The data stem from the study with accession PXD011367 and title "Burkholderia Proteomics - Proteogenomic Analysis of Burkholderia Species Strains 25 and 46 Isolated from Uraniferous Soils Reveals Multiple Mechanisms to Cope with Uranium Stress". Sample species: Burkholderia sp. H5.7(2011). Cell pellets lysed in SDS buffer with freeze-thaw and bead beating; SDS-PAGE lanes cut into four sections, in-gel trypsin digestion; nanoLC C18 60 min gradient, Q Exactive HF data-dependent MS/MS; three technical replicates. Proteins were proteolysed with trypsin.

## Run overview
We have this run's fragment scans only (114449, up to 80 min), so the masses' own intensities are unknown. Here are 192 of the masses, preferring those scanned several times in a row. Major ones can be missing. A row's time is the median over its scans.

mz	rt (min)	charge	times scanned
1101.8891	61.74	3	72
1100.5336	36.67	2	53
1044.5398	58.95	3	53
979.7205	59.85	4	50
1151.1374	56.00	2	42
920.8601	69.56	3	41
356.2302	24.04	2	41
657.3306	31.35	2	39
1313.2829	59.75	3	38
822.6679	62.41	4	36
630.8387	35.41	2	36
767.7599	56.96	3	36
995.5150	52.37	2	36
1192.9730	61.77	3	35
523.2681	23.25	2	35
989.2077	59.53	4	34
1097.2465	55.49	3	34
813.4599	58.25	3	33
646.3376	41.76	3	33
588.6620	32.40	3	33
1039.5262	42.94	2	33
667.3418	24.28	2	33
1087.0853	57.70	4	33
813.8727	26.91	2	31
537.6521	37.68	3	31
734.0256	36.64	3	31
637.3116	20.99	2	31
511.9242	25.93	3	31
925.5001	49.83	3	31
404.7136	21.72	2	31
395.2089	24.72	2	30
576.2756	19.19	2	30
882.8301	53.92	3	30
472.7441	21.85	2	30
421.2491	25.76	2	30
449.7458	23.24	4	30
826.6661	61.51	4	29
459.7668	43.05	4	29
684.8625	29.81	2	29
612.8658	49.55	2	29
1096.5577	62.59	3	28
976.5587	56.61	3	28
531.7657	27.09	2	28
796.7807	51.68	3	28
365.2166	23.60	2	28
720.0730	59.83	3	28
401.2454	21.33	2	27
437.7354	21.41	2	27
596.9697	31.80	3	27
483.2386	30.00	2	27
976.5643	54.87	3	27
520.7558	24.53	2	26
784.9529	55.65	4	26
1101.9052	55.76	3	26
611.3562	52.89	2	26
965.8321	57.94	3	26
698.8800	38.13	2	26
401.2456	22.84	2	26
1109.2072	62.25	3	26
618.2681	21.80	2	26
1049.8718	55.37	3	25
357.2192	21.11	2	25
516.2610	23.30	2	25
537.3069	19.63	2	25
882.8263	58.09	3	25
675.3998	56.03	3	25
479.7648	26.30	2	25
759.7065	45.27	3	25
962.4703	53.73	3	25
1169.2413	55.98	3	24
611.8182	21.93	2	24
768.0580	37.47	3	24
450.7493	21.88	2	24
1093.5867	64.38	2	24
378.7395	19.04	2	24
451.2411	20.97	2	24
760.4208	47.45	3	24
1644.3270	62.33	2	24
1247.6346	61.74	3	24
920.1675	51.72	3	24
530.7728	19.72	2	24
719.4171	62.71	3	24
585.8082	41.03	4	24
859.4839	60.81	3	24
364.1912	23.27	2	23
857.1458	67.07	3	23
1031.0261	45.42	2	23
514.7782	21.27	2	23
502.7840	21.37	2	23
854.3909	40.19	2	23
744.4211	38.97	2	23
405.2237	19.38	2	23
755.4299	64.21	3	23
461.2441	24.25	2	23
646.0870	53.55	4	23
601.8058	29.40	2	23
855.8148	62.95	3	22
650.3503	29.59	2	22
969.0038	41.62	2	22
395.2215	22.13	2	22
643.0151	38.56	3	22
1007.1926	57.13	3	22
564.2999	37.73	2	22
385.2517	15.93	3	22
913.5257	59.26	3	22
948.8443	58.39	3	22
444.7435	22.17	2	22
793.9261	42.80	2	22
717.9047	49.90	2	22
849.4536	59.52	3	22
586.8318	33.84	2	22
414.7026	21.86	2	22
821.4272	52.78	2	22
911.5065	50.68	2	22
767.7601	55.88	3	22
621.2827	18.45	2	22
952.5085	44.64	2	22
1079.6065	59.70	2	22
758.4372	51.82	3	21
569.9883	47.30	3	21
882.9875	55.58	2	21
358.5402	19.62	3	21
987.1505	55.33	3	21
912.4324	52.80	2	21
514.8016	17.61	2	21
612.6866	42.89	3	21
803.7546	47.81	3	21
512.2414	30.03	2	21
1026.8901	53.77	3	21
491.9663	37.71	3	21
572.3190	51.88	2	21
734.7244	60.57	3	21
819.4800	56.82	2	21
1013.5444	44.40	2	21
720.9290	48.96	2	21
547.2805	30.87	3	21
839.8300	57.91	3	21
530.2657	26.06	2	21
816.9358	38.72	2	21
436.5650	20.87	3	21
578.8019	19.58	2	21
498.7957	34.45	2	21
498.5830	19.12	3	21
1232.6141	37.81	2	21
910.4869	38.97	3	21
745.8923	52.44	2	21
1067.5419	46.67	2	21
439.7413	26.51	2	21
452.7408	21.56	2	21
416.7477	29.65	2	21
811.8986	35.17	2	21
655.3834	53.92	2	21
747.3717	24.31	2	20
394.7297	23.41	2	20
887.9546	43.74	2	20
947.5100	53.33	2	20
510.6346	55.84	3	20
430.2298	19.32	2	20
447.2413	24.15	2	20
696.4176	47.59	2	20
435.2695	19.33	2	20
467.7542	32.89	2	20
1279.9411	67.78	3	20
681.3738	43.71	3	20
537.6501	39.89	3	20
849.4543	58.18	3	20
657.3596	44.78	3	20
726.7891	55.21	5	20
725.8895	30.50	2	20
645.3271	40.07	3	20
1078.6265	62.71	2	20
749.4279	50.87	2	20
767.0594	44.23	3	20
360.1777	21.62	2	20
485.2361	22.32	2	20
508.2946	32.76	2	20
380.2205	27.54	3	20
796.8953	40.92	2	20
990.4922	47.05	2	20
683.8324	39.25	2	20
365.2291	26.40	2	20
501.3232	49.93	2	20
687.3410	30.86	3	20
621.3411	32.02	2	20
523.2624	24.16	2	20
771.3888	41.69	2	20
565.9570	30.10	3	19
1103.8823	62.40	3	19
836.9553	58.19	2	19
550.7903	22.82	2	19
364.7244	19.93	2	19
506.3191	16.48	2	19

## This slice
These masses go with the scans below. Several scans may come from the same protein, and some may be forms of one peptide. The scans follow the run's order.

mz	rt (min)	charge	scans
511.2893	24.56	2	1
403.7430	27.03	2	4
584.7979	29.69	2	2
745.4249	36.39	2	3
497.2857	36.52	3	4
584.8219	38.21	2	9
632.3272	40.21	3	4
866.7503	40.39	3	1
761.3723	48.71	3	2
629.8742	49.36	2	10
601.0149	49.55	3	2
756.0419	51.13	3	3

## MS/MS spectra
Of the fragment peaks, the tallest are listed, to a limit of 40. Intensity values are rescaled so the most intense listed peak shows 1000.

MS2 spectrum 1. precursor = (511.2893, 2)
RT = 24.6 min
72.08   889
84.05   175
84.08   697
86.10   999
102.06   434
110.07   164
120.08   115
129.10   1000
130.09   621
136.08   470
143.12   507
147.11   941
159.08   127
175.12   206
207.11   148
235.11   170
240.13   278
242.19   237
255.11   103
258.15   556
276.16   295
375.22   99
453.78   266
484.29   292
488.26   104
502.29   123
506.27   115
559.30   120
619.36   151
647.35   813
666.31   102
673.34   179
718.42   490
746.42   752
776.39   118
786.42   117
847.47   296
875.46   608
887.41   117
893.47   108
Candidates:
1. DRVLYVEK, 0.99
Source protein: Iron ABC transporter substrate-binding protein (BW685_02810, A0A1R1JI02, Burkholderia ubonensis)
Identified fragments: 72.08 (immonium V); 84.05 (immonium E-H2O); 84.08 (immonium K-NH3); 86.10 (immonium L/I); 102.06 (immonium E); 129.10 (y1-H2O); 130.09 (y1-NH3); 136.08 (immonium Y); 147.11 (y1); 255.11 (b2-NH3); 258.15 (y2-H2O); 276.16 (y2); 375.22 (y3); 453.78 (y7++); 484.29 (b4); 502.29 (precursor-H2O++); 619.36 (a5); 647.35 (b5); 718.42 (a6); 746.42 (b6); 847.47 (a7); 875.46 (b7)

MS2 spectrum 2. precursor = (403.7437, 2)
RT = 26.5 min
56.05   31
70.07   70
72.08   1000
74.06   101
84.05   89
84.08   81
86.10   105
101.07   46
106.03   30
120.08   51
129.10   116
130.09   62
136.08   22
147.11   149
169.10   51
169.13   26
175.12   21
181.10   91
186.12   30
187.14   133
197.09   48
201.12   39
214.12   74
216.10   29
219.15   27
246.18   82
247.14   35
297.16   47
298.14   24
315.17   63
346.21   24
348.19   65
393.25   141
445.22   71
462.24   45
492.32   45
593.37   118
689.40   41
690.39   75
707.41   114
Candidates:
1. VNTVFVK, 0.99
Source protein: Iron ABC transporter substrate-binding protein (BW685_02810, A0A1R1JI02, Burkholderia ubonensis)
Identified fragments: 72.08 (immonium V); 74.06 (immonium T); 84.08 (immonium K-NH3); 120.08 (immonium F); 129.10 (y1-H2O); 130.09 (y1-NH3); 147.11 (y1); 186.12 (a2); 197.09 (b2-NH3); 201.12 (internal TV); 214.12 (b2); 216.10 (internal NT); 219.15 (internal VF-CO); 246.18 (y2); 247.14 (internal VF); 297.16 (b3-H2O); 298.14 (b3-NH3); 315.17 (b3); 348.19 (internal TVF); 393.25 (y3); 462.24 (internal NTVF); 492.32 (y4); 593.37 (y5); 689.40 (y6-H2O); 690.39 (y6-NH3); 707.41 (y6)

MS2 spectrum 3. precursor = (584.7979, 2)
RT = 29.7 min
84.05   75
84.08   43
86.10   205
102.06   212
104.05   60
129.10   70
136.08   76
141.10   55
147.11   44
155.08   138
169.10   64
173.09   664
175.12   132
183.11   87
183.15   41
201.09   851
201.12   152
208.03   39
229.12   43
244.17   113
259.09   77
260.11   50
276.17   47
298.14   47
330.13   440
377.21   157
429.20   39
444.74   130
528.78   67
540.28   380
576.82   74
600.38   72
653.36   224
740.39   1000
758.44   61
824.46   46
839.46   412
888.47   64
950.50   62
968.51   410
Candidates:
1. AEEVSLYTTR, 0.99
Source protein: Iron ABC transporter substrate-binding protein (BW685_02810, A0A1R1JI02, Burkholderia ubonensis)
Identified fragments: 84.05 (immonium E-H2O); 86.10 (immonium L/I); 102.06 (immonium E); 136.08 (immonium Y); 173.09 (a2); 175.12 (y1); 201.09 (b2); 229.12 (internal EV); 259.09 (internal EE); 276.17 (y2); 330.13 (b3); 377.21 (y3); 429.20 (b4); 540.28 (y4); 653.36 (y5); 740.39 (y6); 839.46 (y7); 950.50 (y8-H2O); 968.51 (y8)

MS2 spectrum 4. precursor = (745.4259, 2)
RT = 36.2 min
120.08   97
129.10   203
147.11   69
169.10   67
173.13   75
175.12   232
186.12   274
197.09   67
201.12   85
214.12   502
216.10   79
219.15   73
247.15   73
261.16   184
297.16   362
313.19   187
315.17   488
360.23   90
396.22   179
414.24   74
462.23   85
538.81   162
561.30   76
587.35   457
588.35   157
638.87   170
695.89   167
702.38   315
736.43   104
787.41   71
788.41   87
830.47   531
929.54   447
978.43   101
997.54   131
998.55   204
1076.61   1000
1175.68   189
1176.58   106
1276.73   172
Compared with scan 2, the neutral mass is about 683.36 Da heavier. Recurring here: that scan's b2 and b3. Moved by the same mass: scan 2's y1 to 830.47 (y7 here), y2 to 929.54 (y8 here), y3 to 1076.61 (y9 here), y4 to 1175.68 (y10 here), y5 to 1276.73 (y11 here).
Candidates:
1. VNTVFVKDGLLER, 0.99
Source protein: Iron ABC transporter substrate-binding protein (BW685_02810, A0A1R1JI02, Burkholderia ubonensis)
Identified fragments: 120.08 (immonium F); 173.13 (internal TV-CO); 175.12 (y1); 186.12 (a2); 197.09 (b2-NH3); 201.12 (internal TV); 214.12 (b2); 216.10 (internal NT); 219.15 (internal VF-CO); 247.15 (internal VF); 297.16 (b3-H2O); 315.17 (b3); 396.22 (b4-H2O); 414.24 (b4); 462.23 (internal NTVF); 538.81 (y9++); 561.30 (b5); 587.35 (y5); 588.35 (y10++); 638.87 (y11++); 695.89 (y12++); 702.38 (y6); 830.47 (y7); 929.54 (y8); 1076.61 (y9); 1175.68 (y10); 1276.73 (y11)

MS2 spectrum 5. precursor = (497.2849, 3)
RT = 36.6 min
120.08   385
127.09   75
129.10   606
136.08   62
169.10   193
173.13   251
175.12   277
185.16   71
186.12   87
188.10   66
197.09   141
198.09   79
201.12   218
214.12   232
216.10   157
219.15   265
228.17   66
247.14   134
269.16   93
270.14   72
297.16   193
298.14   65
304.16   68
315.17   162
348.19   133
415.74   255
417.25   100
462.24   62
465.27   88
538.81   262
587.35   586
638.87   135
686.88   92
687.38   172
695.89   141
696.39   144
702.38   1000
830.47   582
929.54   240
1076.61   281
Same neutral mass as scan 4, in a different charge state and at about the same time. Recurring here: that scan's y5, y6, y7, y8, y9, y9++, y11++ and y12++.
Candidates:
1. VNTVFVKDGLLER, 0.99
Source protein: Iron ABC transporter substrate-binding protein (BW685_02810, A0A1R1JI02, Burkholderia ubonensis)
Identified fragments: 120.08 (immonium F); 173.13 (internal TV-CO); 175.12 (y1); 186.12 (a2); 188.10 (internal NT-CO); 197.09 (b2-NH3); 198.09 (internal NT-H2O); 201.12 (internal TV); 214.12 (b2); 216.10 (internal NT); 219.15 (internal VF-CO); 228.17 (internal VK); 247.14 (internal VF); 297.16 (b3-H2O); 304.16 (y2); 315.17 (b3); 348.19 (internal TVF); 415.74 (y7++); 417.25 (y3); 462.24 (internal NTVF); 465.27 (y8++); 538.81 (y9++); 587.35 (y5); 638.87 (y11++); 686.88 (y12-H2O++); 687.38 (y12-NH3++); 695.89 (y12++); 696.39 (y12++ 13C); 702.38 (y6); 830.47 (y7); 929.54 (y8); 1076.61 (y9)

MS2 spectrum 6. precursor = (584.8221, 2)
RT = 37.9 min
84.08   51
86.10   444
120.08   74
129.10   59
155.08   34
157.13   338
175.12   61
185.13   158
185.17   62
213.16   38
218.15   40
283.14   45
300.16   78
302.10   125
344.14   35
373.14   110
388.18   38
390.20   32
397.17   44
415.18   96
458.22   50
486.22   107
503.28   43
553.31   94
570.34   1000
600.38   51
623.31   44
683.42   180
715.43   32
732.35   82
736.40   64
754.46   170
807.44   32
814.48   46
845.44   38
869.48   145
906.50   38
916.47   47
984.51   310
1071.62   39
Candidates:
1. ALDDAIPANLR, 0.99
Source protein: Iron ABC transporter substrate-binding protein (BW685_02810, A0A1R1JI02, Burkholderia ubonensis)
Identified fragments: 86.10 (immonium L/I); 157.13 (a2); 175.12 (y1); 185.13 (b2); 283.14 (internal PAN); 300.16 (b3); 302.10 (internal DDA); 344.14 (internal LDD); 397.17 (b4-H2O); 415.18 (b4); 458.22 (a5); 486.22 (b5); 553.31 (y5-NH3); 570.34 (y5); 683.42 (y6); 754.46 (y7); 869.48 (y8); 984.51 (y9)
Looks chimeric with: KHDIEIVAINDLGDAK, charge 3, m/z 584.32; its peaks: 218.15 (y2); 503.28 (y5); 623.31 (b5); 732.35 (y7); 736.40 (b6); 845.44 (y8); 906.50 (b8); 916.47 (y9)

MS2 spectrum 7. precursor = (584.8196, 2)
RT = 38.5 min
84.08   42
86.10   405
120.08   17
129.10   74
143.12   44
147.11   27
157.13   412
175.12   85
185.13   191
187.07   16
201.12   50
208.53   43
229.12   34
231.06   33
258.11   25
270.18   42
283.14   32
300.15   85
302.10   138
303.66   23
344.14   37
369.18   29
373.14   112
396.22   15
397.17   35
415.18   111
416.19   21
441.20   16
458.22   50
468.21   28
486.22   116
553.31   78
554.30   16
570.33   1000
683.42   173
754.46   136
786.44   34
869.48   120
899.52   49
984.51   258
Same precursor as scan 6. Recurring here: scan 6's b4, b5, y1, y5, y6, y7, y8 and y9.
Candidates:
1. ALDDAIPANLR, 0.99
Source protein: Iron ABC transporter substrate-binding protein (BW685_02810, A0A1R1JI02, Burkholderia ubonensis)
Identified fragments: 86.10 (immonium L/I); 157.13 (a2); 175.12 (y1); 185.13 (b2); 187.07 (internal DA); 201.12 (internal LD-CO); 229.12 (internal LD); 231.06 (internal DD); 283.14 (internal PAN); 300.15 (b3); 302.10 (internal DDA); 344.14 (internal LDD); 396.22 (internal IPAN); 397.17 (b4-H2O); 415.18 (b4); 458.22 (a5); 468.21 (b5-H2O); 486.22 (b5); 553.31 (y5-NH3); 570.33 (y5); 683.42 (y6); 754.46 (y7); 869.48 (y8); 984.51 (y9)

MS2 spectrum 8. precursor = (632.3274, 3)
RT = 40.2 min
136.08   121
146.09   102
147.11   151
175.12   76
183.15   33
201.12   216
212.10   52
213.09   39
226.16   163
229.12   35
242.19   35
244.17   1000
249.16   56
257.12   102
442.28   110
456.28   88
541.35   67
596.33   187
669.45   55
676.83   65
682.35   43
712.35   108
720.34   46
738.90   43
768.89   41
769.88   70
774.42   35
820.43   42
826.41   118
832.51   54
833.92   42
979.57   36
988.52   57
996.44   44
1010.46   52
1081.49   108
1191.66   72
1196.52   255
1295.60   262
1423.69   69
Candidates:
1. DLKVDAFRYEDLADPK, 0.90
Source protein: Iron ABC transporter substrate-binding protein (BW685_02810, A0A1R1JI02, Burkholderia ubonensis)
Identified fragments: 136.08 (immonium Y); 147.11 (y1); 201.12 (a2); 213.09 (internal DP); 226.16 (y2-H2O); 229.12 (b2); 242.19 (internal LK); 244.17 (y2); 456.28 (b4); 676.83 (b11++); 720.34 (y12++); 768.89 (b13++); 769.88 (y13++); 826.41 (b14++); 833.92 (y14++)

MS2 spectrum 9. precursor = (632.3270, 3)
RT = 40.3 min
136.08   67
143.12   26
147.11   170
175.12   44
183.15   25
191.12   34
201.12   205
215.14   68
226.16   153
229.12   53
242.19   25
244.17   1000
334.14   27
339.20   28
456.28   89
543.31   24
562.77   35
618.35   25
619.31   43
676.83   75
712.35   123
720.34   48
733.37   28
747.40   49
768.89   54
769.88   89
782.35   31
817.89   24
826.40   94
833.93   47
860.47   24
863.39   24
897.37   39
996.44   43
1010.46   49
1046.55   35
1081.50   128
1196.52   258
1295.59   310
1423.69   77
Same precursor as scan 8 and at about the same time. Shared peaks include scan 8's b11++, b13++, b14++, y1, y2, y12++, y13++ and y14++.
Candidates:
1. DLKVDAFRYEDLADPK, 0.99
Source protein: Iron ABC transporter substrate-binding protein (BW685_02810, A0A1R1JI02, Burkholderia ubonensis)
Identified fragments: 136.08 (immonium Y); 147.11 (y1); 201.12 (a2); 226.16 (y2-H2O); 229.12 (b2); 242.19 (internal LK); 244.17 (y2); 334.14 (internal DAF); 339.20 (b3-H2O); 456.28 (b4); 543.31 (y5); 619.31 (b10++); 676.83 (b11++); 720.34 (y12++); 733.37 (b12++); 768.89 (b13++); 769.88 (y13++); 817.89 (b14-NH3++); 826.40 (b14++); 833.93 (y14++)

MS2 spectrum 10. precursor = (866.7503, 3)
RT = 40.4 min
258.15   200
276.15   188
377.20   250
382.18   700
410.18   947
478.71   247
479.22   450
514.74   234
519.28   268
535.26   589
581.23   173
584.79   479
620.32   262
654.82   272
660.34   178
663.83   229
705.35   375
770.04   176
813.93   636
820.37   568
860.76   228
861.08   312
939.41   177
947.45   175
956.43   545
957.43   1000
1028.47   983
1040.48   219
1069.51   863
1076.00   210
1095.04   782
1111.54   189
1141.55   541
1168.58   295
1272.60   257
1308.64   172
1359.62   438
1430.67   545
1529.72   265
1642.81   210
Candidates:
1. SGQHPYNTALVAAM[Oxidation]IAHDGEAATEK, 0.99
Source protein: Iron ABC transporter substrate-binding protein (BW685_02810, A0A1R1JI02, Burkholderia ubonensis)
Identified fragments: 258.15 (y2-H2O); 276.15 (y2); 377.20 (y3); 382.18 (a4); 410.18 (b4); 478.71 (b9++); 479.22 (y9++); 514.74 (y10++); 519.28 (y5); 535.26 (b10++); 584.79 (b11++); 620.32 (b12++); 660.34 (internal PYNTAL); 705.35 (y7); 820.37 (y8); 861.08 (precursor-NH3+++); 939.41 (b9-NH3); 947.45 (b18++); 956.43 (b9); 957.43 (y9); 1028.47 (y10); 1040.48 (b20++); 1069.51 (b10); 1076.00 (b21++); 1095.04 (y21++); 1111.54 (b22++); 1141.55 (y11); 1168.58 (b11); 1359.62 (y13); 1430.67 (y14); 1529.72 (y15); 1642.81 (y16)

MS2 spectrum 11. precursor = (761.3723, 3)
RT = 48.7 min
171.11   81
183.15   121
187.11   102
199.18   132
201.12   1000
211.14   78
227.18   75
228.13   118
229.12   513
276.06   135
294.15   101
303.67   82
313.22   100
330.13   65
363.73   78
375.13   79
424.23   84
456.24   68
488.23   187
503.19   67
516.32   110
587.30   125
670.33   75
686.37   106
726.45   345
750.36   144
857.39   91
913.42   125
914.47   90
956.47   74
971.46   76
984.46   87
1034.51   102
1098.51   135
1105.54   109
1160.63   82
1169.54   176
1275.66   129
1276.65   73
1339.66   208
Candidates:
1. DILGGIC[Carbamidomethyl]DVGLANAYYVGHM[Oxidation]K, 0.99
Source protein: Iron ABC transporter substrate-binding protein (BW685_02810, A0A1R1JI02, Burkholderia ubonensis)
Identified fragments: 171.11 (internal LG); 199.18 (internal IL-CO); 201.12 (a2); 227.18 (internal IL); 228.13 (internal LGG); 229.12 (b2); 276.06 (internal C[Carbamidomethyl]D); 294.15 (y2); 424.23 (y4-CH4SO); 456.24 (b5); 488.23 (y4); 587.30 (y5); 670.33 (y12++); 686.37 (y6-CH4SO); 750.36 (y6); 857.39 (y15++); 913.42 (y7); 984.46 (y8); 1034.51 (y9-CH4SO); 1098.51 (y9); 1105.54 (y10-CH4SO); 1169.54 (y10); 1339.66 (y12)

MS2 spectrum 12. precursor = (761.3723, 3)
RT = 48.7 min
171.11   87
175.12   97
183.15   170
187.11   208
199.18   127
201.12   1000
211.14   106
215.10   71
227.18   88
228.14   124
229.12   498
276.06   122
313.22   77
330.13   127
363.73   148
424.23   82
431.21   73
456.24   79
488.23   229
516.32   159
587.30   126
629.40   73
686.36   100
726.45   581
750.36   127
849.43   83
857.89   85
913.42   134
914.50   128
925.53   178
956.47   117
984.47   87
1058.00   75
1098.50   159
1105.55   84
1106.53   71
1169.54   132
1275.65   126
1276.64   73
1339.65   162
Same precursor as scan 11 and at about the same time. Shared peaks include that scan's y4, y5, y6, y7, y8, y9, y10 and y12.
Candidates:
1. DILGGIC[Carbamidomethyl]DVGLANAYYVGHM[Oxidation]K, 0.99
Source protein: Iron ABC transporter substrate-binding protein (BW685_02810, A0A1R1JI02, Burkholderia ubonensis)
Identified fragments: 171.11 (internal LG); 187.11 (internal DV-CO); 199.18 (internal IL-CO); 201.12 (a2); 215.10 (internal DV); 227.18 (internal IL); 228.14 (internal LGG); 229.12 (b2); 276.06 (internal C[Carbamidomethyl]D); 424.23 (y4-CH4SO); 431.21 (y3); 456.24 (b5); 488.23 (y4); 587.30 (y5); 686.36 (y6-CH4SO); 750.36 (y6); 849.43 (y7-CH4SO); 913.42 (y7); 984.47 (y8); 1098.50 (y9); 1105.55 (y10-CH4SO); 1169.54 (y10); 1275.65 (y12-CH4SO); 1339.65 (y12)

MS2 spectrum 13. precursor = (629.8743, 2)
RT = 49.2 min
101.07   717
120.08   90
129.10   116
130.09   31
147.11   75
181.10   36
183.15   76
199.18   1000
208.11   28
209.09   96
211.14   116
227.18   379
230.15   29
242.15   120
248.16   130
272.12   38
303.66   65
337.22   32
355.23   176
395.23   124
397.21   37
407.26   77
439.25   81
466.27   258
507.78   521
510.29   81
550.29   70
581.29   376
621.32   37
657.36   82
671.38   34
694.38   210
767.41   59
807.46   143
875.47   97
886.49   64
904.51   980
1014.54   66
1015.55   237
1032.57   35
Candidates:
1. LIQPLIDAFTK, 0.99
Source protein: Iron ABC transporter substrate-binding protein (BW685_02810, A0A1R1JI02, Burkholderia ubonensis)
Identified fragments: 101.07 (immonium Q); 120.08 (immonium F); 129.10 (y1-H2O); 130.09 (y1-NH3); 147.11 (y1); 183.15 (internal PL-CO); 199.18 (a2); 211.14 (internal PL); 227.18 (b2); 230.15 (y2-H2O); 242.15 (internal IQ); 248.16 (y2); 337.22 (b3-H2O); 355.23 (b3); 395.23 (y3); 439.25 (internal PLID); 466.27 (y4); 507.78 (y9-H2O++); 510.29 (internal PLIDA); 581.29 (y5); 657.36 (internal PLIDAF); 694.38 (y6); 807.46 (y7); 904.51 (y8); 1015.55 (y9-NH3); 1032.57 (y9)

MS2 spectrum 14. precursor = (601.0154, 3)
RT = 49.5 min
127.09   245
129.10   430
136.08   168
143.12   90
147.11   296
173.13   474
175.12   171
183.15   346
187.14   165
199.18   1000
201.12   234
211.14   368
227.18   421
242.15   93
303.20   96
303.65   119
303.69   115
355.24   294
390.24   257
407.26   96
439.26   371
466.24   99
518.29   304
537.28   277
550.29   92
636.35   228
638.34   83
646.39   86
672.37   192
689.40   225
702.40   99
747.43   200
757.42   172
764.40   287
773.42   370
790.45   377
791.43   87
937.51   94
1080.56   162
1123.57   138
Compared with scan 13, the neutral mass is about 542.29 Da heavier. Shared peaks include scan 13's b2, b3 and y1. Shifted by that mass: scan 13's y2 to 790.45 (y7 here), y3 to 937.51 (y8 here), y5 to 1123.57 (y10 here).
Candidates:
1. LIQPLIDAFTK[Carbamyl]QSGVK, 0.90
Source protein: Iron ABC transporter substrate-binding protein (BW685_02810, A0A1R1JI02, Burkholderia ubonensis)
Identified fragments: 129.10 (y1-H2O); 147.11 (y1); 183.15 (internal PL-CO); 199.18 (a2); 211.14 (internal PL); 227.18 (b2); 242.15 (internal IQ); 303.20 (y3); 355.24 (b3); 390.24 (y4); 439.26 (internal PLID); 518.29 (y5); 672.37 (y6-NH3); 689.40 (y6); 773.42 (y7-NH3); 790.45 (y7); 937.51 (y8); 1123.57 (y10)

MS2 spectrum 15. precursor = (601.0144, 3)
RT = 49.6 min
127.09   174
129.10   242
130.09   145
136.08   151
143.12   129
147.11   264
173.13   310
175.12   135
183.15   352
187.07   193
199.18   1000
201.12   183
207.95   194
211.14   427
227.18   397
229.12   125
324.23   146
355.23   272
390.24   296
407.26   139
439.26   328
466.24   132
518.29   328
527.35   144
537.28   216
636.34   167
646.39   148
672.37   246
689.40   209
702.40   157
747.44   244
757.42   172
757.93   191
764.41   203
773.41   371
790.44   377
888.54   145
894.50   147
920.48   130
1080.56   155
The same neutral mass and time as scan 14, whose b2, b3, y4, y5, y6 and y7 are here too. So it is probably the same peptide, though this scan can't settle it alone.
Candidates: no peptide assigned

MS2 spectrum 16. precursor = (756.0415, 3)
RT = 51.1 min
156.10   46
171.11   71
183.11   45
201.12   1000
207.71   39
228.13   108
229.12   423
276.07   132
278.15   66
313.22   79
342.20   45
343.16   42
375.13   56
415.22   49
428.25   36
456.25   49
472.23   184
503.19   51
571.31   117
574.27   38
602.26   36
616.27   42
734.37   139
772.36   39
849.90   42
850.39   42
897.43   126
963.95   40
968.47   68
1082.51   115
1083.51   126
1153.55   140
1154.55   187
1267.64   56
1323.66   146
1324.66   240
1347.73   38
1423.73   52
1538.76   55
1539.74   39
Relative to scan 11, this peptide measures about 15.99 Da lighter. Recurring here: scan 11's b2 and b5. Shifted by that mass: that scan's y2 to 278.15, y4 to 472.23, y5 to 571.31, y6 to 734.37, y7 to 897.43.
Candidates:
1. DILGGIC[Carbamidomethyl]DVGLANAYYVGHMK, 0.99
Source protein: Iron ABC transporter substrate-binding protein (BW685_02810, A0A1R1JI02, Burkholderia ubonensis)
Identified fragments: 171.11 (internal LG); 201.12 (a2); 228.13 (internal LGG); 229.12 (b2); 276.07 (internal C[Carbamidomethyl]D); 278.15 (y2); 342.20 (b3); 375.13 (internal C[Carbamidomethyl]DV); 415.22 (y3); 428.25 (a5); 456.25 (b5); 472.23 (y4); 571.31 (y5); 734.37 (y6); 897.43 (y7); 968.47 (y8); 1082.51 (y9); 1083.51 (y9 13C); 1153.55 (y10); 1154.55 (y10 13C); 1323.66 (y12)

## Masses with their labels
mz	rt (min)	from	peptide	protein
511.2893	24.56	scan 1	DRVLYVEK	Iron ABC transporter substrate-binding protein (A0A1R1JI02)
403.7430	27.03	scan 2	VNTVFVK	Iron ABC transporter substrate-binding protein (A0A1R1JI02)
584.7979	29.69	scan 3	AEEVSLYTTR	Iron ABC transporter substrate-binding protein (A0A1R1JI02)
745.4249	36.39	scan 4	VNTVFVKDGLLER	Iron ABC transporter substrate-binding protein (A0A1R1JI02)
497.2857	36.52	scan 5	VNTVFVKDGLLER	Iron ABC transporter substrate-binding protein (A0A1R1JI02)
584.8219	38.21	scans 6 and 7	ALDDAIPANLR	Iron ABC transporter substrate-binding protein (A0A1R1JI02)
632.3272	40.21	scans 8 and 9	DLKVDAFRYEDLADPK	Iron ABC transporter substrate-binding protein (A0A1R1JI02)
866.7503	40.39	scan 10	SGQHPYNTALVAAM[Oxidation]IAHDGEAATEK	Iron ABC transporter substrate-binding protein (A0A1R1JI02)
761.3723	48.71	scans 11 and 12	DILGGIC[Carbamidomethyl]DVGLANAYYVGHM[Oxidation]K	Iron ABC transporter substrate-binding protein (A0A1R1JI02)
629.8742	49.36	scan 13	LIQPLIDAFTK	Iron ABC transporter substrate-binding protein (A0A1R1JI02)
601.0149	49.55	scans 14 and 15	LIQPLIDAFTK[Carbamyl]QSGVK	Iron ABC transporter substrate-binding protein (A0A1R1JI02)
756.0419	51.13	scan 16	DILGGIC[Carbamidomethyl]DVGLANAYYVGHMK	Iron ABC transporter substrate-binding protein (A0A1R1JI02)

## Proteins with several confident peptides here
- Scans 1, 2, 3, 4, 5, 6, 7, 8, 9, 10, 11, 12, 13, 14 and 16: 10 peptides of Iron ABC transporter substrate-binding protein (BW685_02810, A0A1R1JI02, Burkholderia ubonensis). These scans cover residues 29-38, 42-70, 107-117, 130-153, 162-186 and 209-229 of its 347 residues.